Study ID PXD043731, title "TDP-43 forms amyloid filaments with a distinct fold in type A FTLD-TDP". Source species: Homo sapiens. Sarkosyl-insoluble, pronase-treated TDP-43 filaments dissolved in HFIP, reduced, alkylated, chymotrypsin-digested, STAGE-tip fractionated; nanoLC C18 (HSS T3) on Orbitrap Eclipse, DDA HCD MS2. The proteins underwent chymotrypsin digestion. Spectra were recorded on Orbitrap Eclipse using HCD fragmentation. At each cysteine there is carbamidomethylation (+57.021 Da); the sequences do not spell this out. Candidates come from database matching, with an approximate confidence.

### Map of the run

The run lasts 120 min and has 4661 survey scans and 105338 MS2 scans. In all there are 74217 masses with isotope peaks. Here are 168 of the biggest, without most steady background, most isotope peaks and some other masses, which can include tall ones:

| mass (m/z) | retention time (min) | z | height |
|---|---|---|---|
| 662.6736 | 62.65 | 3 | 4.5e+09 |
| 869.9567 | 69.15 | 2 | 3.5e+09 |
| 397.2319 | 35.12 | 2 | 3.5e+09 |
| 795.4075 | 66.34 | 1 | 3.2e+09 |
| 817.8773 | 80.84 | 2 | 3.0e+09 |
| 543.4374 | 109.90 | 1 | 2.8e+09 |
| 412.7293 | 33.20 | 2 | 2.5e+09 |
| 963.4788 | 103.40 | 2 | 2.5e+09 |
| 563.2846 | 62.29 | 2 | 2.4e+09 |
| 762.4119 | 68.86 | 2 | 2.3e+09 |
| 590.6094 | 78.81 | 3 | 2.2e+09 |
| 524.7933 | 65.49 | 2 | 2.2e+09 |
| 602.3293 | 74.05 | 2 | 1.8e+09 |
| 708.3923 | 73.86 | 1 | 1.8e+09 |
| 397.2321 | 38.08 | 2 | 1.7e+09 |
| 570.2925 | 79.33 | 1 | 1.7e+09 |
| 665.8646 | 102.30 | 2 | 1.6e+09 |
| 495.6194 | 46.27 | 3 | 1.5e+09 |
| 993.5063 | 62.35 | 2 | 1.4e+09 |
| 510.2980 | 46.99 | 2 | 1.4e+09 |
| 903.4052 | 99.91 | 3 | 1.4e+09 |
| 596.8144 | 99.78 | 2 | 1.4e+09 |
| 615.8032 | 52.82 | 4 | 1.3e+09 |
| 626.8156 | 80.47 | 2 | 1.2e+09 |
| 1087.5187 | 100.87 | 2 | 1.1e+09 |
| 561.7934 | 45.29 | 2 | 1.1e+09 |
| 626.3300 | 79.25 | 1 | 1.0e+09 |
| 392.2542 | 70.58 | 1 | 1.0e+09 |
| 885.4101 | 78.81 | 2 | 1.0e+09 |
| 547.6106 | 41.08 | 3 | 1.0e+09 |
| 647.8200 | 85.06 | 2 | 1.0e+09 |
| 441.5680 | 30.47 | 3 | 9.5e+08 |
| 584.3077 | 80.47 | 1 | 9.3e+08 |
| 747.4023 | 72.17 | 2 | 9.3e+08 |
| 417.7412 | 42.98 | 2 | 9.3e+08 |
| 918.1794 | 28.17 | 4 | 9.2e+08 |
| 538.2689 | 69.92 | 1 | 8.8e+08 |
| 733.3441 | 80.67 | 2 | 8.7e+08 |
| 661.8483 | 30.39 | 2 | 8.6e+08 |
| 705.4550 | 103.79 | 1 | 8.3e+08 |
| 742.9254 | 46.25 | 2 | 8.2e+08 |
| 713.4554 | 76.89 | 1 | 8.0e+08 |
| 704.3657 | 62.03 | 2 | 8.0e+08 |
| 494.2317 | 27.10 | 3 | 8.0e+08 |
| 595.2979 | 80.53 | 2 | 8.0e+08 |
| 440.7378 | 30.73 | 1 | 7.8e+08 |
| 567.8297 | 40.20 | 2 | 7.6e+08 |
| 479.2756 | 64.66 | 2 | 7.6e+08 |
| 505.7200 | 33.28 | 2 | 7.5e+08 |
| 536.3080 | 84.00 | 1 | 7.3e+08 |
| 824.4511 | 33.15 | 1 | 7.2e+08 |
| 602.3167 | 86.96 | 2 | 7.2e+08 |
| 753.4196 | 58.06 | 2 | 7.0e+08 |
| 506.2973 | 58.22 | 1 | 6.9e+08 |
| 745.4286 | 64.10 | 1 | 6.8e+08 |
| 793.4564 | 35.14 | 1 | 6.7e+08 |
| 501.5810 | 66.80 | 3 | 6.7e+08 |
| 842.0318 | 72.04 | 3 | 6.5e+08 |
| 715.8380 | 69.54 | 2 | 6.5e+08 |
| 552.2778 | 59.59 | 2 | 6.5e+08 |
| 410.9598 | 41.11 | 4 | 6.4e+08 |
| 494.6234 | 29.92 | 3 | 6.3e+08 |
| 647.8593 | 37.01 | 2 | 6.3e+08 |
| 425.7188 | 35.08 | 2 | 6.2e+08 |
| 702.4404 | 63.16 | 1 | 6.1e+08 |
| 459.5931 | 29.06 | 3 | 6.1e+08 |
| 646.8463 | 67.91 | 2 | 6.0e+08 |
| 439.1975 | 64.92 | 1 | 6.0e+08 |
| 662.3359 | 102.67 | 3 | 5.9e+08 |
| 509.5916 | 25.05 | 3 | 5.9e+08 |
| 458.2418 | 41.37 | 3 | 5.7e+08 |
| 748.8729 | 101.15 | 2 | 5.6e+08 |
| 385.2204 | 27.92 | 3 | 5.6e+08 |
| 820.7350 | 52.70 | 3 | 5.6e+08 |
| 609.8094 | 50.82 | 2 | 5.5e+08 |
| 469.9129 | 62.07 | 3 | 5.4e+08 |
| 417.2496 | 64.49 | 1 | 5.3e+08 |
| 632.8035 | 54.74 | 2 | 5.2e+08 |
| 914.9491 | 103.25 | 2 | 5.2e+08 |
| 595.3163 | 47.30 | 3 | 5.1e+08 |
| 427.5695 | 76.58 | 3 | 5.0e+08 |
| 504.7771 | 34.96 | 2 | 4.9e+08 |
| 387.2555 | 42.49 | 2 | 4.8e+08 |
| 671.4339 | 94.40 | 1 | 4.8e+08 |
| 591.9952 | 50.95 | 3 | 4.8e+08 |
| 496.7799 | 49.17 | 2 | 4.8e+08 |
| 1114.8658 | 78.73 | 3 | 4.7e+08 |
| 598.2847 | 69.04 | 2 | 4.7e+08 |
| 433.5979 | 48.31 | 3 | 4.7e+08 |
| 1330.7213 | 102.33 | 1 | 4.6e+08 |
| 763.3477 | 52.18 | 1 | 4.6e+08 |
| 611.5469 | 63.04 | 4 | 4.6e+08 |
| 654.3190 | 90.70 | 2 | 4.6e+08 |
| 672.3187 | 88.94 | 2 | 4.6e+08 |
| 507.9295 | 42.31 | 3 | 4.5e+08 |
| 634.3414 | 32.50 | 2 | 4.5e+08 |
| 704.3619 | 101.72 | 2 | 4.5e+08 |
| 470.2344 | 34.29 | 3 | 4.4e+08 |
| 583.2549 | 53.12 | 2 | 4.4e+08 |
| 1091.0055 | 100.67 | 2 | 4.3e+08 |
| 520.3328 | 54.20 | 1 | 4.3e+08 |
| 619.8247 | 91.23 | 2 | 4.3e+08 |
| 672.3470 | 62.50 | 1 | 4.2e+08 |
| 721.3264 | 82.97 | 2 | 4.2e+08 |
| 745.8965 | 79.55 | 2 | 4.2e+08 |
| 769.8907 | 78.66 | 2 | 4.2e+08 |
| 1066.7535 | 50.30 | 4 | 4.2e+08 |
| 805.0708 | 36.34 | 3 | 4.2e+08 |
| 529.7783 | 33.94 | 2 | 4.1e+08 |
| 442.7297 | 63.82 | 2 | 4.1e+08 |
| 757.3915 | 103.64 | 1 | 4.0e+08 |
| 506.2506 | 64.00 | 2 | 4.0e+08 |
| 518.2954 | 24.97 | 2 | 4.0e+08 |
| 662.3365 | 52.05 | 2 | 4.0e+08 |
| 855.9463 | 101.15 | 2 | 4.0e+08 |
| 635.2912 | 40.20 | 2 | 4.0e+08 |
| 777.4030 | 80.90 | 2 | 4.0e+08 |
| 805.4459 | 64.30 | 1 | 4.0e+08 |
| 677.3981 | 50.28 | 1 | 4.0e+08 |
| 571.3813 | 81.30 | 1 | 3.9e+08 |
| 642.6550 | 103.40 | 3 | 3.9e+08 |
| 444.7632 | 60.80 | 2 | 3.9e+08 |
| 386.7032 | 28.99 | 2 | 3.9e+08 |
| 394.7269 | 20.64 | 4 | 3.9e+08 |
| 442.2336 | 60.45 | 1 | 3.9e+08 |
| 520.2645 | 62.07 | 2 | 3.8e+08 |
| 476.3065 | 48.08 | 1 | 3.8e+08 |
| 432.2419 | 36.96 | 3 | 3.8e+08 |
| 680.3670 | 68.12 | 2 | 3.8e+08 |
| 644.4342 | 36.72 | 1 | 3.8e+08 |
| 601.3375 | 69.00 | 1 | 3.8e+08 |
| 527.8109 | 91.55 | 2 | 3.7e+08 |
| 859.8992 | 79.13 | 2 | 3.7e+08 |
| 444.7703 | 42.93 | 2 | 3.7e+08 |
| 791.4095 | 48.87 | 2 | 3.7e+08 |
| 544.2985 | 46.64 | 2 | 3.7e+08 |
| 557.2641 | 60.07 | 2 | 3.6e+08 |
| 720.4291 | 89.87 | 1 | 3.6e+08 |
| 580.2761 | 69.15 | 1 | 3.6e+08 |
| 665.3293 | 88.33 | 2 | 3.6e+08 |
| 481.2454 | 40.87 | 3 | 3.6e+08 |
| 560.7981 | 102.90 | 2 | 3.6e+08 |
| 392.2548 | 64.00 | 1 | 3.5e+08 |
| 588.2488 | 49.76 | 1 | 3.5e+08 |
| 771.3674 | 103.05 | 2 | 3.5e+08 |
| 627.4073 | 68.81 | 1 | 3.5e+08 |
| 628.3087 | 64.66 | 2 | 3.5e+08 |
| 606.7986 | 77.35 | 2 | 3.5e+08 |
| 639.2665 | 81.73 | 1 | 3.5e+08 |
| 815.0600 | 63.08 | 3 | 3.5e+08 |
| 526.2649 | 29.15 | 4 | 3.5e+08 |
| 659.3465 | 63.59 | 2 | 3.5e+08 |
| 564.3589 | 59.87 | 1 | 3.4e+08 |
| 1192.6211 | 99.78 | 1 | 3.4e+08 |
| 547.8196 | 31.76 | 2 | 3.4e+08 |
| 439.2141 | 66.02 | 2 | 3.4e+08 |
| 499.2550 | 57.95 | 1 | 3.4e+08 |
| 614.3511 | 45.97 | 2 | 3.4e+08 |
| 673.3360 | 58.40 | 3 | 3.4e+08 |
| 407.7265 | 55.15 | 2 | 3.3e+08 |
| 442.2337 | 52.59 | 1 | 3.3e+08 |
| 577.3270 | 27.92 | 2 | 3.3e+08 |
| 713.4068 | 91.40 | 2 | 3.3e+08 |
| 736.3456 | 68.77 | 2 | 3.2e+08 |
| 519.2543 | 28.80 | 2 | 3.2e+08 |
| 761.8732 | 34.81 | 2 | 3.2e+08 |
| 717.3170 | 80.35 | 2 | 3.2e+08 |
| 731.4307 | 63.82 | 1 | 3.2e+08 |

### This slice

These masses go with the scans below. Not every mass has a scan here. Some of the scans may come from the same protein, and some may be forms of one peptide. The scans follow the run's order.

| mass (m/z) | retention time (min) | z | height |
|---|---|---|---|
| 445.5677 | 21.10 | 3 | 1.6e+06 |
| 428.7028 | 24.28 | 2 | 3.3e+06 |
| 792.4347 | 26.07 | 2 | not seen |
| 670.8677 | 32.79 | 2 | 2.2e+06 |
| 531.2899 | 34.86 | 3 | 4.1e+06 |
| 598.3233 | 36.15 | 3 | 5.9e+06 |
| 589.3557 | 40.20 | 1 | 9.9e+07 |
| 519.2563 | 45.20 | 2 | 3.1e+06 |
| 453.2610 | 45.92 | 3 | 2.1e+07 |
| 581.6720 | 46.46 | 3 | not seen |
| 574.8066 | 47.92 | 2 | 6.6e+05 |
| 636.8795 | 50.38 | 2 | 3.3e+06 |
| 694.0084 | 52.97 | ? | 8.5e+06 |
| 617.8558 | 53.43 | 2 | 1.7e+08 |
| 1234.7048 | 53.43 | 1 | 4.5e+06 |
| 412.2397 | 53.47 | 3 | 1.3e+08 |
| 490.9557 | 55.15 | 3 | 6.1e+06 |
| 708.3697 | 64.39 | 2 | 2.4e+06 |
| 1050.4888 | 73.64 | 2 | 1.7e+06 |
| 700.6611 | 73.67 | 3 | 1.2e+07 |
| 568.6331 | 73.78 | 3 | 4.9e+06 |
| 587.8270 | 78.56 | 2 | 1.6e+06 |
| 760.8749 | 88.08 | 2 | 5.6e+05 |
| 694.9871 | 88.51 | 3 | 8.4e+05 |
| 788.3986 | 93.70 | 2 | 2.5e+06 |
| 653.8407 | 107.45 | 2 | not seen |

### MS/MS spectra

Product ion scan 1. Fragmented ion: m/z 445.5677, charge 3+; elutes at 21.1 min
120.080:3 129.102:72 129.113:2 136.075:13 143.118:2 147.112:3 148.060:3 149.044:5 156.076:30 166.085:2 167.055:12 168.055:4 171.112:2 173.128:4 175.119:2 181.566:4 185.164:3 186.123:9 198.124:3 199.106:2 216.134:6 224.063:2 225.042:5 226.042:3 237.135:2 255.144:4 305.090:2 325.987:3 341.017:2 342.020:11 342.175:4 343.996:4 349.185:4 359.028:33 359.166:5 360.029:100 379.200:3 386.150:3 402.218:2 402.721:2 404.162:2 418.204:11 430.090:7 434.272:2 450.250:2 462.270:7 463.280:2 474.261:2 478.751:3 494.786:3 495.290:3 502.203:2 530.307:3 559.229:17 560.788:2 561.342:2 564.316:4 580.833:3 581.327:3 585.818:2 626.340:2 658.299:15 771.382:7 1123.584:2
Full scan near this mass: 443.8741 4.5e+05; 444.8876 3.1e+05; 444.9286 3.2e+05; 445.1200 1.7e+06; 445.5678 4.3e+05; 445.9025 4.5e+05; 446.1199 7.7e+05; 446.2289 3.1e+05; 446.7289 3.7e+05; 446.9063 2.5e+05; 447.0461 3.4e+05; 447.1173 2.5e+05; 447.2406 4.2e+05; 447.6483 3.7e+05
Matches:
- SKYGKIVGCSVH - very high, 99%
Protein: Heterogeneous nuclear ribonucleoproteins C1/C2 (HNRNPC, P07910) (or a close relative)
Peak assignments: 136.075 (imm. Y); 156.076 (y1); 198.124 (b2-H2O); 199.106 (b2-NH3); 216.134 (b2); 237.135 (y2-H2O); 255.144 (y2); 305.090 (internal GCS); 342.175 (y3); 349.185 (internal KYG); 379.200 (b3); 404.162 (internal VGCS); 418.204 (b4-H2O); 450.250 (y8^2); 462.270 (internal YGKI); 478.751 (y9^2); 502.203 (y4); 559.229 (y5); 564.316 (b5); 658.299 (y6); 771.382 (y7)

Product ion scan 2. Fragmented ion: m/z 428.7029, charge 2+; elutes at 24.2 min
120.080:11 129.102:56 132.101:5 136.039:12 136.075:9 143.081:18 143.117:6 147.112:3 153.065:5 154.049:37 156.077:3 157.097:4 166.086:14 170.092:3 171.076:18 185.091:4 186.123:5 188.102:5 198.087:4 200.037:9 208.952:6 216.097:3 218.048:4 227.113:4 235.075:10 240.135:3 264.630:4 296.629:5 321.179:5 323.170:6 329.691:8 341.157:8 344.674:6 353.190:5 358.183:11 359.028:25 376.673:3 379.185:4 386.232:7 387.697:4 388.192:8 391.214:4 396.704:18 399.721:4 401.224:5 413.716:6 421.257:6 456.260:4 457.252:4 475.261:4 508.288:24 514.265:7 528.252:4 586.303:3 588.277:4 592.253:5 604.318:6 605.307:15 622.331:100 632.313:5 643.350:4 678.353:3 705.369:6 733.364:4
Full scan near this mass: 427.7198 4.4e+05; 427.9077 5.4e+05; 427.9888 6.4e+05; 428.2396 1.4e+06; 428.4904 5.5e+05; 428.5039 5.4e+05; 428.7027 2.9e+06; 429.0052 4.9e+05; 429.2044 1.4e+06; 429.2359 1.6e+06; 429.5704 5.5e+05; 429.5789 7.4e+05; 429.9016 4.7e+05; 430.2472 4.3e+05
Matches:
- SM[Oxidation]NSRVF - very high, 99%
Protein: Heterogeneous nuclear ribonucleoproteins C1/C2 (HNRNPC, P07910) (or a close relative)
Peak assignments: 120.080 (imm. F); 166.086 (y1); 171.076 (b2-CH4SO); 235.075 (b2); 296.629 (b5^2); 358.183 (internal NSR); 376.673 (y6-NH3^2); 396.704 (prec-CH4SO^2); 421.257 (y3); 457.252 (internal NSRV); 508.288 (y4); 528.252 (b5-CH4SO); 592.253 (b5); 604.318 (y5-H2O); 605.307 (y5-NH3); 622.331 (y5); 705.369 (y6-CH4SO)

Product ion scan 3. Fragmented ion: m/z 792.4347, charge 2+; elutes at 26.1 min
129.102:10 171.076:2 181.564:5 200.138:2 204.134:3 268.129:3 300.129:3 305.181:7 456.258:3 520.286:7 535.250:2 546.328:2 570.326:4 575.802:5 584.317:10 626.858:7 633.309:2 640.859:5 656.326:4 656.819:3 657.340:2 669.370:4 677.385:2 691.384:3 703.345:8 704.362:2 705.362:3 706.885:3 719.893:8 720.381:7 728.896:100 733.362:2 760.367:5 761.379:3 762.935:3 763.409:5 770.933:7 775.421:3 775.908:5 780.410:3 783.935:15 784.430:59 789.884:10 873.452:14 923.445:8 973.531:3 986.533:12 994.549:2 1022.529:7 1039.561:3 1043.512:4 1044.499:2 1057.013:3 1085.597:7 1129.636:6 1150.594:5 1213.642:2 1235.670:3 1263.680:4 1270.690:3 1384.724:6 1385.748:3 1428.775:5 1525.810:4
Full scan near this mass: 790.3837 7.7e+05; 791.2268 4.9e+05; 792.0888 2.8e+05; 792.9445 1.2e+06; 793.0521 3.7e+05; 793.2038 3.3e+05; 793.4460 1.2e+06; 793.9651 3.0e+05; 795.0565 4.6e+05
Matches:
- AKNGQVIGIGAGQQSR - high, 90%
Protein: Bifunctional purine biosynthesis protein ATIC (ATIC, P31939)
Peak assignments: 200.138 (b2); 703.345 (y7); 873.452 (y9); 986.533 (y10); 1085.597 (y11); 1213.642 (y12); 1270.690 (y13); 1384.724 (y14)

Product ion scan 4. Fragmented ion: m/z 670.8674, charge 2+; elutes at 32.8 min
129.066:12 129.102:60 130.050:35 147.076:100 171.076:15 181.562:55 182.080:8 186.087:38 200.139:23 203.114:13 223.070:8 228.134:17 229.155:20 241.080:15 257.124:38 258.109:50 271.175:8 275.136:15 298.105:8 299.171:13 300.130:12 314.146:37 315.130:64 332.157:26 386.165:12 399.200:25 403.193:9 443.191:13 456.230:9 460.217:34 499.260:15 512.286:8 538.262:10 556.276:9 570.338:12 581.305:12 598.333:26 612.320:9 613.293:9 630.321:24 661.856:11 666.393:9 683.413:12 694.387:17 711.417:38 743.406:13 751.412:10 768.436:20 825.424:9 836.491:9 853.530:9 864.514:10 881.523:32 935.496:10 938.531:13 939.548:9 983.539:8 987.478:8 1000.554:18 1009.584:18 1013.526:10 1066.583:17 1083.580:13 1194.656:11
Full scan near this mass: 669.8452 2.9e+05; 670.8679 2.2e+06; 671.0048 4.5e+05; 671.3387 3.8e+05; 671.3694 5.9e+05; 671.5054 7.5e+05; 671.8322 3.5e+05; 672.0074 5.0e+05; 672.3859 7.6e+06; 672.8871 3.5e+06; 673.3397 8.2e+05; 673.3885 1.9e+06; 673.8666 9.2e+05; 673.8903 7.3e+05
Compared with scan 3, the neutral mass is about 243.13 Da lighter. The peaks in common include scan 3's b2. Shifted by that mass: that scan's y7 to 460.217 (y5 here), y9 to 630.321 (y7 here), y10 to 743.406 (y8 here).
Matches:
- AKNGQVIGIGAGQQ - very high, 99%
Protein: Bifunctional purine biosynthesis protein ATIC (ATIC, P31939)
Peak assignments: 129.066 (y1-H2O); 130.050 (y1-NH3); 147.076 (y1); 186.087 (internal GQ); 200.139 (b2); 228.134 (internal QV); 257.124 (y2-H2O); 258.109 (y2-NH3); 275.136 (y2); 299.171 (internal GIGA); 300.130 (internal NGQ); 314.146 (y3-H2O); 315.130 (y3-NH3); 332.157 (y3); 386.165 (y4-NH3); 399.200 (internal NGQV); 403.193 (y4); 443.191 (y5-NH3); 460.217 (y5); 499.260 (b5); 556.276 (y6-NH3); 570.338 (a6); 581.305 (b6-NH3); 598.333 (b6); 613.293 (y7-NH3); 630.321 (y7); 661.856 (prec-H2O^2); 694.387 (b7-NH3); 711.417 (b7); 743.406 (y8); 751.412 (b8-NH3); 768.436 (b8); 853.530 (a9); 881.523 (b9); 938.531 (b10); 1009.584 (b11); 1194.656 (b13)

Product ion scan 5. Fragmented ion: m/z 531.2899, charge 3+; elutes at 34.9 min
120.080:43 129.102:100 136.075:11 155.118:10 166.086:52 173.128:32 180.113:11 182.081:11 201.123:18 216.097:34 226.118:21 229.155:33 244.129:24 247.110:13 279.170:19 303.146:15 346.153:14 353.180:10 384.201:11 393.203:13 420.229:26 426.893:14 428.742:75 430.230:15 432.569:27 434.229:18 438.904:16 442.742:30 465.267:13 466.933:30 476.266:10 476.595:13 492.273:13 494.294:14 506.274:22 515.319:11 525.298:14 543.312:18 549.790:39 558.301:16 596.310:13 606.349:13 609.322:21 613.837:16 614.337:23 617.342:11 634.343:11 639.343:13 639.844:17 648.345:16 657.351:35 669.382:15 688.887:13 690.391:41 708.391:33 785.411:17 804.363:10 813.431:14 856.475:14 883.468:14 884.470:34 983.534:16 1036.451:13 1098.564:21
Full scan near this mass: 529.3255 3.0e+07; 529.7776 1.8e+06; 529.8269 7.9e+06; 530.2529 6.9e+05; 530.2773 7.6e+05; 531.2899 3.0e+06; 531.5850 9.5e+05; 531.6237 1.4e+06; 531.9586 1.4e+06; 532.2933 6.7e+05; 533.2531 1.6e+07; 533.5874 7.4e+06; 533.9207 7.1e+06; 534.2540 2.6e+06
Matches:
- SQKRNNGVVDKSLF - very high, 99%
Protein: Bifunctional purine biosynthesis protein ATIC (ATIC, P31939)
Peak assignments: 120.080 (imm. F); 166.086 (y1); 173.128 (internal SL-CO); 201.123 (internal SL); 216.097 (b2); 244.129 (internal DK); 279.170 (y2); 384.201 (b7-H2O^2); 393.203 (b7^2); 430.230 (internal VDKS); 434.229 (b8-NH3^2); 442.742 (b8^2); 492.273 (b9^2); 494.294 (y4); 549.790 (b10^2); 609.322 (y5); 613.837 (b11^2); 614.337 (b5); 648.345 (b12-H2O^2); 657.351 (b12^2); 688.887 (y12^2); 690.391 (y6-H2O); 708.391 (y6); 785.411 (b7); 856.475 (a8); 884.470 (b8); 983.534 (b9); 1098.564 (b10)

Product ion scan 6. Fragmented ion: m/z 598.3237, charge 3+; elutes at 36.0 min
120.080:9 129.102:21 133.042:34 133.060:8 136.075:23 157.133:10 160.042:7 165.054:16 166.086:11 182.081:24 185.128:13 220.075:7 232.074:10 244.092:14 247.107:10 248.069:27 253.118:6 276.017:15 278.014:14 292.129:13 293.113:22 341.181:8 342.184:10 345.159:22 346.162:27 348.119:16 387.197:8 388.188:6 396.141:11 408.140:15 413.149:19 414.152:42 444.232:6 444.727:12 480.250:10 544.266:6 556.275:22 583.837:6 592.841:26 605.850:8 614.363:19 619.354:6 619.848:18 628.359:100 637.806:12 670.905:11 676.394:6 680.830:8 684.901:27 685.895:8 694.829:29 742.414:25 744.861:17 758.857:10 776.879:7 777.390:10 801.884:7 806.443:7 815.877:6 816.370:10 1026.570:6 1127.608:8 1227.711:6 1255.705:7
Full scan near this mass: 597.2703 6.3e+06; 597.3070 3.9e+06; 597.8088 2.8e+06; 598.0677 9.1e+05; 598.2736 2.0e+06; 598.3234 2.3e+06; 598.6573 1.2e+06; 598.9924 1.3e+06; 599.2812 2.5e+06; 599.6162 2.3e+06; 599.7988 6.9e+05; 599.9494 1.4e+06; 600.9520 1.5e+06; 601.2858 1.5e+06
Matches:
- KTGVKRAEISNAIDQY - high, 90%
Protein: Bifunctional purine biosynthesis protein ATIC (ATIC, P31939)
Peak assignments: 136.075 (imm. Y); 182.081 (y1); 292.129 (y2-H2O); 293.113 (y2-NH3); 408.140 (y3-NH3); 583.837 (b11-H2O^2); 592.841 (b11^2); 619.354 (b12-H2O^2); 619.848 (b12-NH3^2); 628.359 (b12^2); 676.394 (b13-NH3^2); 684.901 (b13^2); 742.414 (b14^2); 806.443 (b15^2); 1227.711 (a12); 1255.705 (b12)

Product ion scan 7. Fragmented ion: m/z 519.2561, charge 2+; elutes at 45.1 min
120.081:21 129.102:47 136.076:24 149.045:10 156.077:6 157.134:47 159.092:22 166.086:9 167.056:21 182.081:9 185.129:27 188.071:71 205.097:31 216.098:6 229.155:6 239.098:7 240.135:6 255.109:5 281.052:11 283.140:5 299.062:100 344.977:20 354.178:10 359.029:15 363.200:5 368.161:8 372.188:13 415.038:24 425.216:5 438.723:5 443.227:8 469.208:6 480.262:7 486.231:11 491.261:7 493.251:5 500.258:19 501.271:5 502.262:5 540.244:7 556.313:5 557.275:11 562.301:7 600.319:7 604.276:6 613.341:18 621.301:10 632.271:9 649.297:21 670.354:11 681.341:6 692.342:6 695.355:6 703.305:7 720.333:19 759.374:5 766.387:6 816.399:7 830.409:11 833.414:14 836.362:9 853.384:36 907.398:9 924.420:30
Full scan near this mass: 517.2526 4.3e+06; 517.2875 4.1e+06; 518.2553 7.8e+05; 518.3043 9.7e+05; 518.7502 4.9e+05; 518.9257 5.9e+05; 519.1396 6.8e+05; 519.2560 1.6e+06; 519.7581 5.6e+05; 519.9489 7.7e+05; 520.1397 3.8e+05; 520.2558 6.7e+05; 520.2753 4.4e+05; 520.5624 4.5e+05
Matches:
- LAGDKANYW - very high, 99%
Protein: Bifunctional purine biosynthesis protein ATIC (ATIC, P31939)
Peak assignments: 136.076 (imm. Y); 157.134 (a2); 159.092 (imm. W); 185.129 (b2); 205.097 (y1); 368.161 (y2); 372.188 (internal AGDK); 556.313 (b6); 670.354 (b7); 681.341 (y5); 833.414 (b8); 836.362 (y7-NH3); 853.384 (y7); 907.398 (y8-NH3); 924.420 (y8)

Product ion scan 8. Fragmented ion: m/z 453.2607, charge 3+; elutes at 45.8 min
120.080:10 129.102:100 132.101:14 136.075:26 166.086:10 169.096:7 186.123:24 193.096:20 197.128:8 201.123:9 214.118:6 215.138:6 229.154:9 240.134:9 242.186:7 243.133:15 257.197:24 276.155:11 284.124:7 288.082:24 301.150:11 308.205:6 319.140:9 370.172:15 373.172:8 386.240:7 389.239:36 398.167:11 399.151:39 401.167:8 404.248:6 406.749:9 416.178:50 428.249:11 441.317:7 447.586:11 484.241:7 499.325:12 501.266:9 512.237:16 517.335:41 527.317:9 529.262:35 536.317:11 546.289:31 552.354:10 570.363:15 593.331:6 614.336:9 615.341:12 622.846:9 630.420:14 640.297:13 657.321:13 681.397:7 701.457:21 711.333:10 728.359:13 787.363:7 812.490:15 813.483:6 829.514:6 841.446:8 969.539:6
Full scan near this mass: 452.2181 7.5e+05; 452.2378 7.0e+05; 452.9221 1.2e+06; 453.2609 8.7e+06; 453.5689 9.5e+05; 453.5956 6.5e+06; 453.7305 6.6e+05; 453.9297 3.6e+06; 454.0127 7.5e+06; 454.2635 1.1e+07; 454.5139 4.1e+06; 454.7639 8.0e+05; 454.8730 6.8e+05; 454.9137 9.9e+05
Matches:
- KGDDLQAIKKEL - very high, 99%
Protein: Heterogeneous nuclear ribonucleoproteins C1/C2 (HNRNPC, P07910)
Peak assignments: 132.101 (y1); 169.096 (b2-NH3); 186.123 (b2); 242.186 (internal IK); 243.133 (y2-H2O); 257.197 (internal KK); 284.124 (b3-NH3); 288.082 (internal GDD); 301.150 (b3); 386.240 (internal KKE); 389.239 (y3); 398.167 (b4-H2O); 399.151 (b4-NH3); 401.167 (internal GDDL); 406.749 (y7-NH3^2); 416.178 (b4); 441.317 (internal AIKK); 447.586 (prec-NH3^3); 499.325 (y4-H2O); 501.266 (a5); 512.237 (b5-NH3); 517.335 (y4); 529.262 (b5); 615.341 (y11^2); 630.420 (y5); 640.297 (b6-NH3); 657.321 (b6); 701.457 (y6); 711.333 (b7-NH3); 728.359 (b7); 812.490 (y7-NH3); 829.514 (y7); 841.446 (b8); 969.539 (b9)

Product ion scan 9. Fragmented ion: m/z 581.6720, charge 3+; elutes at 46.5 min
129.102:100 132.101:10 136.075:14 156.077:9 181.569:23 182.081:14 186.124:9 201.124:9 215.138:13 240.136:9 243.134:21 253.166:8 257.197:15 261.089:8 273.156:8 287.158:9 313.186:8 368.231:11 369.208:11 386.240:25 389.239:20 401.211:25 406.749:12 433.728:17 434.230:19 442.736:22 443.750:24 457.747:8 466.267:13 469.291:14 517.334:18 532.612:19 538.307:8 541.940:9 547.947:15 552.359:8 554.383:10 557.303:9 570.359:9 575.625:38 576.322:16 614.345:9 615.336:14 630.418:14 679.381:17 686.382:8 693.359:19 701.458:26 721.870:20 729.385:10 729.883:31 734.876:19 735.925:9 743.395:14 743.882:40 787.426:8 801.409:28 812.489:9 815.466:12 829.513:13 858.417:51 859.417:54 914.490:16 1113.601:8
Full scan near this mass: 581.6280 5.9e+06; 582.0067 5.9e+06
Against scan 8, this peptide measures about 385.23 Da heavier. Recurring here: scan 8's y1, y3, y4, y5, y6, y7 and y11^2. Moved by the same mass: that scan's b3 to 686.382 (b7 here), b4 to 801.409 (b8 here), b5 to 914.490 (b9 here), b7 to 1113.601 (b11 here).
Matches:
- SGKLKGDDLQAIKKEL - very high, 99%
Protein: Heterogeneous nuclear ribonucleoproteins C1/C2 (HNRNPC, P07910)
Peak assignments: 132.101 (y1); 243.134 (y2-H2O); 273.156 (b3); 313.186 (internal LQA); 368.231 (b4-H2O); 369.208 (b4-NH3); 386.240 (b4); 389.239 (y3); 401.211 (b8^2); 406.749 (y7-NH3^2); 457.747 (b9^2); 517.334 (y4); 557.303 (b11^2); 615.336 (y11^2); 630.418 (y5); 679.381 (y12^2); 686.382 (b7); 701.458 (y6); 735.925 (y13^2); 801.409 (b8); 812.489 (y7-NH3); 829.513 (y7); 914.490 (b9); 1113.601 (b11)

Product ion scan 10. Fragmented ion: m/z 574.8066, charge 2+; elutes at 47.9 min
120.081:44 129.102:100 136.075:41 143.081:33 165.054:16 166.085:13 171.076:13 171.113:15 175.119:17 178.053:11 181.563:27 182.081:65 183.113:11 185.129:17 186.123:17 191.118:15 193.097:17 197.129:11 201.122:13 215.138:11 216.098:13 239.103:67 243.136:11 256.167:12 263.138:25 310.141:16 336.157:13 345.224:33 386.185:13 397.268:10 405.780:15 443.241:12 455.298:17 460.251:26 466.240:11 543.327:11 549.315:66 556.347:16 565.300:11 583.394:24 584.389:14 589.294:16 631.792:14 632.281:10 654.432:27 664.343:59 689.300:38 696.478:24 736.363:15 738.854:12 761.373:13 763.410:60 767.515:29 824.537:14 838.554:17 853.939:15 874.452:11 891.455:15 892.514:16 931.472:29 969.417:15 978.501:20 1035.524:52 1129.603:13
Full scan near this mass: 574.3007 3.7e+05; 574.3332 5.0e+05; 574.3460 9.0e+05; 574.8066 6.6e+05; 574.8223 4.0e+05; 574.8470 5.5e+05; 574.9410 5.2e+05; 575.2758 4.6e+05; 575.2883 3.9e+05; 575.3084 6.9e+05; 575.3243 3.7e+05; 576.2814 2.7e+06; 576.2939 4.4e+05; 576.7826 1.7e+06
Matches:
- LGSQVDQRVF - very high, 99%
Protein: TBC1 domain family member 2B (TBC1D2B, Q9UPU7)
Peak assignments: 120.081 (imm. F); 166.085 (y1); 171.113 (b2); 549.315 (y4); 664.343 (y5); 763.410 (y6); 978.501 (y8); 1035.524 (y9)

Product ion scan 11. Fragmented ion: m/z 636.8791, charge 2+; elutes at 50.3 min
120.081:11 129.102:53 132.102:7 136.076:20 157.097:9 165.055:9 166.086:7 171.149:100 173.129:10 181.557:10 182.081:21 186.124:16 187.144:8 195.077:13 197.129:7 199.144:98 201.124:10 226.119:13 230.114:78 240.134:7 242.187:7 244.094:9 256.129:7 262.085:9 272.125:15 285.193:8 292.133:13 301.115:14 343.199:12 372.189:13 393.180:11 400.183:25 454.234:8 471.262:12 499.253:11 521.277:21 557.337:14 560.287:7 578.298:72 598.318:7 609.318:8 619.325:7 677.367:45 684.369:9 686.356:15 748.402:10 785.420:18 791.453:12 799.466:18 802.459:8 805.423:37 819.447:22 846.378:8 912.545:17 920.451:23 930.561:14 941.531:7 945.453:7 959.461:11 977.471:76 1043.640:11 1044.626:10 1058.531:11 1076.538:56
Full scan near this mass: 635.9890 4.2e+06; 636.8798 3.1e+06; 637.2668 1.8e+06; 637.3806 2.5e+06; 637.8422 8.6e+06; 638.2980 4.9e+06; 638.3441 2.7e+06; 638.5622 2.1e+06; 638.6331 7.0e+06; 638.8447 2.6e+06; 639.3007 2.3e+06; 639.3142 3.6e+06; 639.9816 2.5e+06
Matches:
- TQIKQKVDSLL - high, 90%
Protein: Heterogeneous nuclear ribonucleoproteins C1/C2 (HNRNPC, P07910) (or a close relative)
Peak assignments: 132.102 (y1); 230.114 (b2); 343.199 (b3); 802.459 (y7); 912.545 (y8-H2O); 930.561 (y8); 941.531 (b8); 1043.640 (y9)

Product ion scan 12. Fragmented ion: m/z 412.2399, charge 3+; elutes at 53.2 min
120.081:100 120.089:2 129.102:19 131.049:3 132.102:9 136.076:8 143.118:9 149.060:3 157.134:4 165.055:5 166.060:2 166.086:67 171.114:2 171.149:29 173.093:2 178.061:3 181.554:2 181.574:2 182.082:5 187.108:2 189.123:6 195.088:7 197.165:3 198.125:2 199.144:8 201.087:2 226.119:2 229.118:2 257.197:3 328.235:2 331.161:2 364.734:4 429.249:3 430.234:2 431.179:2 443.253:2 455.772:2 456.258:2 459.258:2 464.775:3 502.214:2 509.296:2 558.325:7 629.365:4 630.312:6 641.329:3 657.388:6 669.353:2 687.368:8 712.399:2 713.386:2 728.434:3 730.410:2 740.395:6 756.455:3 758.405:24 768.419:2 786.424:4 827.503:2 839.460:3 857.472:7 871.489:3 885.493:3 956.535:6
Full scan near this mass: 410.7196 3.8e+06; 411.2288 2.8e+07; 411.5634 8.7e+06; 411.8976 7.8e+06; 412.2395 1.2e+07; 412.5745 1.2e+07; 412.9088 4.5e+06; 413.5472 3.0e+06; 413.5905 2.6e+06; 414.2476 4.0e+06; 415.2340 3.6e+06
Matches:
- VVKKSDVEAIF - very high, 99%
Protein: Heterogeneous nuclear ribonucleoproteins C1/C2 (HNRNPC, P07910) (or a close relative)
Peak assignments: 120.081 (imm. F); 166.086 (y1); 171.149 (a2); 173.093 (internal EA-CO); 199.144 (b2); 201.087 (internal EA); 229.118 (internal VE); 257.197 (internal KK); 331.161 (internal KSD); 443.253 (b8^2); 657.388 (b6); 756.455 (b7); 885.493 (b8); 956.535 (b9)

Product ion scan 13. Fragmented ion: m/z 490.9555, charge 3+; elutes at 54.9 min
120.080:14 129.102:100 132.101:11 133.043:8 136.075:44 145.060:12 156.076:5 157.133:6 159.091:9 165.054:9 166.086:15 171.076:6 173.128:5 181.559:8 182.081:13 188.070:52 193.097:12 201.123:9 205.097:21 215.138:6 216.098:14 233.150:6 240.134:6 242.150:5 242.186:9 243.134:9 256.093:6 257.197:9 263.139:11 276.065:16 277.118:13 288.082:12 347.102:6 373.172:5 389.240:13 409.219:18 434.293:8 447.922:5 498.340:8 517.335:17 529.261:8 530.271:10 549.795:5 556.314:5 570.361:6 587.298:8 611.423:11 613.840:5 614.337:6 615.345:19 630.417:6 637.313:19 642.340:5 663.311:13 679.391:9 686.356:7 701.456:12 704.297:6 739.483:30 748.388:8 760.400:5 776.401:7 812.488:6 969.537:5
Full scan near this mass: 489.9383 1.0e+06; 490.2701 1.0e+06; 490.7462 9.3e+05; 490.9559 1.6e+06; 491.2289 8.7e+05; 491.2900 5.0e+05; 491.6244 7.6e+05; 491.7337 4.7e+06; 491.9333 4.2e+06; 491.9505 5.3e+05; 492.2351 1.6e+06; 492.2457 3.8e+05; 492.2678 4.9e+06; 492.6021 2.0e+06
Against scan 8, the neutral mass is about 113.08 Da heavier. Recurring here: that scan's y1, y3, y4, y5, y6 and y11^2. Shifted by that mass: scan 8's b4 to 529.261 (b5 here), b5 to 642.340 (b6 here).
Matches:
- LKGDDLQAIKKEL - very high, 99%
Protein: Heterogeneous nuclear ribonucleoproteins C1/C2 (HNRNPC, P07910)
Peak assignments: 132.101 (y1); 242.186 (b2); 243.134 (y2-H2O); 389.240 (y3); 517.335 (y4); 529.261 (b5); 615.345 (y11^2); 630.417 (y5); 642.340 (b6); 679.391 (y12^2); 701.456 (y6); 812.488 (y7-NH3)

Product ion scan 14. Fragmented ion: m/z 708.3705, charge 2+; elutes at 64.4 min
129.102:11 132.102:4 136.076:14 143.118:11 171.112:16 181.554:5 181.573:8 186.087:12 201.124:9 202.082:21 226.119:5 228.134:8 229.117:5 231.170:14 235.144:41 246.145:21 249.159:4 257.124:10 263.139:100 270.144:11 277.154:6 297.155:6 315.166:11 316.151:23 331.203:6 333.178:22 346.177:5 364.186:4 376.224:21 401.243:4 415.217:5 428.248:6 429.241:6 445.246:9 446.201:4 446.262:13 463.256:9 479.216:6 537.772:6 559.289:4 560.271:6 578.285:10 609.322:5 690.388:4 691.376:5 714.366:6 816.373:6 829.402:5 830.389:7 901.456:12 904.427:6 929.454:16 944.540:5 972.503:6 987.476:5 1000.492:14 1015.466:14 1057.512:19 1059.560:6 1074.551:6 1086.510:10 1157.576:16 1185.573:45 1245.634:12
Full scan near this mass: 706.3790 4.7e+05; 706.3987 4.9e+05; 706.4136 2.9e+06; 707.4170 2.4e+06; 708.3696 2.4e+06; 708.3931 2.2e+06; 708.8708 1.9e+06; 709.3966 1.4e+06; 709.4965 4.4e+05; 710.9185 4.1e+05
Matches:
- VAGEDGRMIAGQVL - very high, 99%
Protein: Heterogeneous nuclear ribonucleoproteins C1/C2 (HNRNPC, P07910)
Peak assignments: 132.102 (y1); 143.118 (a2); 171.112 (b2); 228.134 (b3); 231.170 (y2); 257.124 (internal AGQ); 816.373 (b8); 901.456 (a9); 929.454 (b9); 944.540 (y9); 1000.492 (b10); 1057.512 (b11); 1059.560 (y10); 1157.576 (a12); 1185.573 (b12); 1245.634 (y12)

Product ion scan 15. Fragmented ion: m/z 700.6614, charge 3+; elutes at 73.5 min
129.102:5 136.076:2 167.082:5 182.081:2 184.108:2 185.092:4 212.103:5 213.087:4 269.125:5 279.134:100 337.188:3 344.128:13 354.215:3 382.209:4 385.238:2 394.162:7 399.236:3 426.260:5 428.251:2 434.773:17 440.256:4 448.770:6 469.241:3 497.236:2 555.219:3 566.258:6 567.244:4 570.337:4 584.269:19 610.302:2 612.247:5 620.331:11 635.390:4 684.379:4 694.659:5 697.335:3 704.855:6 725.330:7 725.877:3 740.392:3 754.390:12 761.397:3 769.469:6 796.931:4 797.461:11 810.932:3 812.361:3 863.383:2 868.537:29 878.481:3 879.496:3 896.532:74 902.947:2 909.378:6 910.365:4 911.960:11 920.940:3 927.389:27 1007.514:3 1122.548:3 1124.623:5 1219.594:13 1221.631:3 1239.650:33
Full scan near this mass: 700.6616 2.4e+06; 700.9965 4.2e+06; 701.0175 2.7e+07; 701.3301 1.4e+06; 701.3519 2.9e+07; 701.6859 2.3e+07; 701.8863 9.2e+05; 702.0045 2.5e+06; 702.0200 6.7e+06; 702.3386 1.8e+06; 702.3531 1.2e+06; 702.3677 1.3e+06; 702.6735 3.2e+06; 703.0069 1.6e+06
Matches:
- QMDQSYKPDENEVRTLF - high, 90%
Protein: Bifunctional purine biosynthesis protein ATIC (ATIC, P31939)
Peak assignments: 136.076 (imm. Y); 610.302 (y10^2); 635.390 (y5); 694.659 (prec-H2O^3); 863.383 (b7-H2O); 878.481 (y7); 920.940 (y15^2); 1007.514 (y8); 1122.548 (y9); 1219.594 (y10)
Another precursor seems to contribute: VRDAKNLVPMDPNGLSDPY (3+), giving 182.081 (y1); 279.134 (y2); 394.162 (y3); 570.337 (b5); 684.379 (b6); 797.461 (b7); 896.532 (b8); 1124.623 (b10); 1239.650 (b11)

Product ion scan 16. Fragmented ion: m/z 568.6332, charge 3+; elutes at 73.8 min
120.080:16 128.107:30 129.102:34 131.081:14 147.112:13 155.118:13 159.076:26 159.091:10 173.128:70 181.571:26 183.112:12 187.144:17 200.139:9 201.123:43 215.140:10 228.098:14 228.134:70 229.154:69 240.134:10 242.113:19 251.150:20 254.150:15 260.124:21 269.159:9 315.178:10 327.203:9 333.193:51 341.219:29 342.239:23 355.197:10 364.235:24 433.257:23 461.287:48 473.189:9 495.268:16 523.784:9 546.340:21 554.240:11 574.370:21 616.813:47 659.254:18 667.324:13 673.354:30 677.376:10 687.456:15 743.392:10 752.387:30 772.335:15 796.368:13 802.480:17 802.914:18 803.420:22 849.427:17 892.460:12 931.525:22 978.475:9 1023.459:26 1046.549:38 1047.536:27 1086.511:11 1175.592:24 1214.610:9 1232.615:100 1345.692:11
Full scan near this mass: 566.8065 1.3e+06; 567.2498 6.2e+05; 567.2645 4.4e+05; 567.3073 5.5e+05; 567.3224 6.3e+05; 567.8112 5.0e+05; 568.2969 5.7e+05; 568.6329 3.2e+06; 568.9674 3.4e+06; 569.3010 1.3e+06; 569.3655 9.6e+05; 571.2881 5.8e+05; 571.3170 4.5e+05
Matches:
- VTGTIGEDEDLIKWK - very high, 99%
Protein: Bifunctional purine biosynthesis protein ATIC (ATIC, P31939)
Peak assignments: 129.102 (y1-H2O); 131.081 (internal TG-CO); 147.112 (y1); 159.076 (internal TG); 159.091 (imm. W); 173.128 (a2); 183.112 (b2-H2O); 187.144 (internal TI-CO); 201.123 (b2); 215.140 (internal TI); 240.134 (b3-H2O); 242.113 (internal TGT-H2O); 260.124 (internal TGT); 333.193 (y2); 461.287 (y3); 473.189 (internal DEDL); 523.784 (y8^2); 574.370 (y4); 616.813 (y10^2); 673.354 (y11^2); 687.456 (y5); 743.392 (y13-H2O^2); 752.387 (y13^2); 802.480 (y6); 802.914 (y14^2); 803.420 (y14^2 iso1); 931.525 (y7); 1046.549 (y8); 1175.592 (y9); 1214.610 (y10-H2O); 1232.615 (y10); 1345.692 (y11)

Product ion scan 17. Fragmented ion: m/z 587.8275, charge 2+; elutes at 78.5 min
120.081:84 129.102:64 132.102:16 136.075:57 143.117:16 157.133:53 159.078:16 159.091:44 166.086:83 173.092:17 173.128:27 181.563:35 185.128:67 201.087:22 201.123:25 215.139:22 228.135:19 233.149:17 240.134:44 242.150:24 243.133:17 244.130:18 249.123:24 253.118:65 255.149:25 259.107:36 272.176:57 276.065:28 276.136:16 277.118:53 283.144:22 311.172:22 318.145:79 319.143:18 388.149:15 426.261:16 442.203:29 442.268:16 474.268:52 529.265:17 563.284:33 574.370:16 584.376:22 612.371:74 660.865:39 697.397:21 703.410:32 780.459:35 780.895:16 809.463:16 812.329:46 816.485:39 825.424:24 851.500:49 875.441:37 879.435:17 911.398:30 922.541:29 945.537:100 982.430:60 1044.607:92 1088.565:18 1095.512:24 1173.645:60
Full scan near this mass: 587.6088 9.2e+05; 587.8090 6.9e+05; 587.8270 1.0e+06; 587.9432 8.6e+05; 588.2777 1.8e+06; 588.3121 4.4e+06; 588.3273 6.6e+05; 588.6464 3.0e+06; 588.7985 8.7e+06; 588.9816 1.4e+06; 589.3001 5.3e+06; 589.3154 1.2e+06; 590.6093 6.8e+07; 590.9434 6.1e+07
Matches:
- KEALGIPAAASF - very high, 99%
Protein: Bifunctional purine biosynthesis protein ATIC (ATIC, P31939)
Peak assignments: 120.081 (imm. F); 166.086 (y1); 240.134 (b2-H2O); 242.150 (internal ALG); 253.118 (y2); 311.172 (b3-H2O); 426.261 (b9^2); 442.268 (b4); 563.284 (y6); 584.376 (a6); 612.371 (b6); 780.459 (b8); 851.500 (b9); 922.541 (b10)

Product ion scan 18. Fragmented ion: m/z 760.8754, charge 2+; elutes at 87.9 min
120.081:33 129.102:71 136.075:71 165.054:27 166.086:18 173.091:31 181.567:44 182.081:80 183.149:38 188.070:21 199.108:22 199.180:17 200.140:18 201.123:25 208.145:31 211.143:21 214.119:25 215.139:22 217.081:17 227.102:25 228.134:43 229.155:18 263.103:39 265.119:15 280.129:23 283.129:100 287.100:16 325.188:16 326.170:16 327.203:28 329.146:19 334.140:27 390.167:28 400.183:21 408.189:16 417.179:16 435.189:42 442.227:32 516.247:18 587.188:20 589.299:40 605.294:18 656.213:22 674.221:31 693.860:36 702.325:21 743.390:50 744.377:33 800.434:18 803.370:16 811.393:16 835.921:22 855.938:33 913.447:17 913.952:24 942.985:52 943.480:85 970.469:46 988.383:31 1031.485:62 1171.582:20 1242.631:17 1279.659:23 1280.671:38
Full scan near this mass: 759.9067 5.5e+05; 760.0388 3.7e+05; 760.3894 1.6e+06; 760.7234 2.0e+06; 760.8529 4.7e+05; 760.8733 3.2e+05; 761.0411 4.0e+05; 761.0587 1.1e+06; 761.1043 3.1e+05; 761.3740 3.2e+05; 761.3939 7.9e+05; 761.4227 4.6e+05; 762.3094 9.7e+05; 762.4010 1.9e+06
Matches:
- KCENVATLDPINF - high, 90%
Protein: Neurexin-3 (NRXN3, Q9Y4C0)
Peak assignments: 120.081 (imm. F); 166.086 (y1); 263.103 (y2-NH3); 280.129 (y2); 516.247 (b9^2); 605.294 (y5); 702.325 (b6); 803.370 (b7); 1031.485 (b9)

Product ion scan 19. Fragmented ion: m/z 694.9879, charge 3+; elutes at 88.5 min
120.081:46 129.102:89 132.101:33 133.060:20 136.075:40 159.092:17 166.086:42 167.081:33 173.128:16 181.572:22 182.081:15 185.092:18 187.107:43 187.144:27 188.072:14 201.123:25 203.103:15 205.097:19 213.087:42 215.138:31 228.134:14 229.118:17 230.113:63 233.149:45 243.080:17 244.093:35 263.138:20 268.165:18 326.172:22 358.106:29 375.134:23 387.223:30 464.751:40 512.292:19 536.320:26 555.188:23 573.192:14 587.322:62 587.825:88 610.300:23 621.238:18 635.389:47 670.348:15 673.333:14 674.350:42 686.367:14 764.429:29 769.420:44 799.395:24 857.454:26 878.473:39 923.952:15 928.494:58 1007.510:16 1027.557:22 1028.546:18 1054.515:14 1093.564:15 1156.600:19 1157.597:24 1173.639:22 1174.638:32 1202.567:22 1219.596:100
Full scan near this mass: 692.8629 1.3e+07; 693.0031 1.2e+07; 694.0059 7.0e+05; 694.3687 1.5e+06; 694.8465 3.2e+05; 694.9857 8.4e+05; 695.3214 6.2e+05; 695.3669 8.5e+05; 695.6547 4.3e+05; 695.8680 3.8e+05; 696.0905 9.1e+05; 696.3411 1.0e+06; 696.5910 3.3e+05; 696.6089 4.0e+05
Compared with scan 15, the neutral mass is about 17.02 Da lighter. Shared peaks include scan 15's y5, y7, y8, y10 and y10^2.
Matches:
- [Gln->pyro-Glu]-QMDQSYKPDENEVRTLF - very high, 99%
Protein: Bifunctional purine biosynthesis protein ATIC (ATIC, P31939)
Peak assignments: 120.081 (imm. F); 136.075 (imm. Y); 166.086 (y1); 243.080 (b2); 358.106 (b3); 375.134 (internal MDQ); 536.320 (y4); 555.188 (b5-H2O); 573.192 (b5); 610.300 (y10^2); 635.389 (y5); 674.350 (y11^2); 764.429 (y6); 799.395 (y13^2); 878.473 (y7); 1007.510 (y8); 1202.567 (y10-NH3); 1219.596 (y10)

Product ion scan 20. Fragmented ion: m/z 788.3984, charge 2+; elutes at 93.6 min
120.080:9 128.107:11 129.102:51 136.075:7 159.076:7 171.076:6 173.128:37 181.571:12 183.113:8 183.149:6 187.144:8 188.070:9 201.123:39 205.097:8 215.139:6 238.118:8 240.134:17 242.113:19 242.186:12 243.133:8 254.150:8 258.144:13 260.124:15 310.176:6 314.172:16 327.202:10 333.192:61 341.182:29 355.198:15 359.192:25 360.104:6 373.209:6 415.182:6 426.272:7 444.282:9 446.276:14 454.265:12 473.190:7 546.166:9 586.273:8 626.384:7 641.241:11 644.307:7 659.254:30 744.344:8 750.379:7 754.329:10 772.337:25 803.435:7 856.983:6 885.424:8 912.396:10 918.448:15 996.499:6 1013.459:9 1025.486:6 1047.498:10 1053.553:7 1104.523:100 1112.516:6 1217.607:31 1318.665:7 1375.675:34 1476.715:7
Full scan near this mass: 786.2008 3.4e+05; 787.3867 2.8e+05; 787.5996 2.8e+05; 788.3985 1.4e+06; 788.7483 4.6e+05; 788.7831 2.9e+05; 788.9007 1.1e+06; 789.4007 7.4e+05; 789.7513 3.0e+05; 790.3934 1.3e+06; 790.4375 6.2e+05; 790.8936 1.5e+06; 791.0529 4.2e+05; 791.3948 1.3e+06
Compared with scan 16, this peptide measures about 128.10 Da lighter. Shared peaks include that scan's b2. Moved by the same mass: scan 16's y2 to 205.097 (y1 here), y3 to 333.192 (y2 here), y4 to 446.276 (y3 here), y7 to 803.435 (y6 here), y8 to 918.448 (y7 here).
Matches:
- VTGTIGEDEDLIKW - very high, 99%
Protein: Bifunctional purine biosynthesis protein ATIC (ATIC, P31939)
Peak assignments: 159.076 (internal TG); 173.128 (a2); 183.113 (b2-H2O); 187.144 (internal TI-CO); 201.123 (b2); 205.097 (y1); 215.139 (internal TI); 240.134 (b3-H2O); 242.113 (internal TGT-H2O); 242.186 (internal IK); 258.144 (b3); 260.124 (internal TGT); 333.192 (y2); 341.182 (b4-H2O); 359.192 (b4); 360.104 (internal DED); 373.209 (internal TGTI); 415.182 (internal IGED); 446.276 (y3); 454.265 (b5-H2O); 473.190 (internal DEDL); 803.435 (y6); 918.448 (y7); 1047.498 (y8); 1104.523 (y9); 1112.516 (b11-H2O); 1217.607 (y10); 1318.665 (y11); 1375.675 (y12); 1476.715 (y13)

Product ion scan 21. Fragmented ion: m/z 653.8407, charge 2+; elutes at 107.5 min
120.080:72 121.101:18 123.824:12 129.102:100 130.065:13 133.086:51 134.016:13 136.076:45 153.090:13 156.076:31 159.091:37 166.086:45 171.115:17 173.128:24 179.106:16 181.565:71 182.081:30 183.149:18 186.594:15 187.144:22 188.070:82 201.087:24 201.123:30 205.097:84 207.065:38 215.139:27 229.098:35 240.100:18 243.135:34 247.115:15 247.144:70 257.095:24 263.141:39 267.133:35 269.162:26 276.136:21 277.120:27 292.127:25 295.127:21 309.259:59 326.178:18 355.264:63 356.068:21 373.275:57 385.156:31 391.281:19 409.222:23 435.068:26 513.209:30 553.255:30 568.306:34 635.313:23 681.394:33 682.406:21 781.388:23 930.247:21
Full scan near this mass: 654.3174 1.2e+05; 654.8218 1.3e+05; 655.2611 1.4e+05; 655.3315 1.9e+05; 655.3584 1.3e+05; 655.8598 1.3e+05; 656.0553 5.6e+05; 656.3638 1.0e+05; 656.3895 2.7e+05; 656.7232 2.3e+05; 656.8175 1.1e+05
Matches: no confident match

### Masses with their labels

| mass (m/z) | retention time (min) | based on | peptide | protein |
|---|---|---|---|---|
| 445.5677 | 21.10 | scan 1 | SKYGKIVGCSVH | HNRNPC (or a close relative) |
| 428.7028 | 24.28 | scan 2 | SM[Oxidation]NSRVF | HNRNPC (or a close relative) |
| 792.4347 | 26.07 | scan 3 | AKNGQVIGIGAGQQSR | ATIC |
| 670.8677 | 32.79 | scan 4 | AKNGQVIGIGAGQQ | ATIC |
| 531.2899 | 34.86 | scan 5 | SQKRNNGVVDKSLF | ATIC |
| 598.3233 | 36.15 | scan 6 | KTGVKRAEISNAIDQY | ATIC |
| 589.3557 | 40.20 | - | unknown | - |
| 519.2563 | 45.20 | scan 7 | LAGDKANYW | ATIC |
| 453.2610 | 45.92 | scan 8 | KGDDLQAIKKEL | HNRNPC |
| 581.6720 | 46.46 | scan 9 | SGKLKGDDLQAIKKEL | HNRNPC |
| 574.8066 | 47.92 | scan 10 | LGSQVDQRVF | TBC1D2B |
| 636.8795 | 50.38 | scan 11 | TQIKQKVDSLL | HNRNPC (or a close relative) |
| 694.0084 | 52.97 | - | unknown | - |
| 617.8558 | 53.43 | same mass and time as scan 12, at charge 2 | VVKKSDVEAIF | HNRNPC (or a close relative) |
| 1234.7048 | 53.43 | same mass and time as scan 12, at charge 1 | VVKKSDVEAIF | HNRNPC (or a close relative) |
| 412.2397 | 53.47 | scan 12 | VVKKSDVEAIF | HNRNPC (or a close relative) |
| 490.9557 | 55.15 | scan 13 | LKGDDLQAIKKEL | HNRNPC |
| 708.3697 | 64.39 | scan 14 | VAGEDGRMIAGQVL | HNRNPC |
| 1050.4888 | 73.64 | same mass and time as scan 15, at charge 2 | QMDQSYKPDENEVRTLF | ATIC |
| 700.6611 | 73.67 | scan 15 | QMDQSYKPDENEVRTLF | ATIC |
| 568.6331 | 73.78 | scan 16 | VTGTIGEDEDLIKWK | ATIC |
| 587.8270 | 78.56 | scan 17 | KEALGIPAAASF | ATIC |
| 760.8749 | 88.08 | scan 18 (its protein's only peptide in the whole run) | KCENVATLDPINF | NRXN3 (rests on one peptide) |
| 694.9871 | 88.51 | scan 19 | [Gln->pyro-Glu]-QMDQSYKPDENEVRTLF | ATIC |
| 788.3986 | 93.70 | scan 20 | VTGTIGEDEDLIKW | ATIC |
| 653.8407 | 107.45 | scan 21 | unknown | - |

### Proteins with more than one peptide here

- Scans 1, 2, 8, 9, 11, 12, 13 and 14: 8 peptides of Heterogeneous nuclear ribonucleoproteins C1/C2 (HNRNPC, P07910). These scans cover residues 13-19, 27-49, 67-80 and 185-211 of its 306 residues. 4 of the peptides could also come from a close relative.
- Scans 3, 4, 5, 6, 7, 15, 16, 17, 19 and 20: 9 peptides of Bifunctional purine biosynthesis protein ATIC (ATIC, P31939). These scans cover residues 254-265, 366-382, 387-400, 436-451, 457-465 and 479-509 of its 592 residues.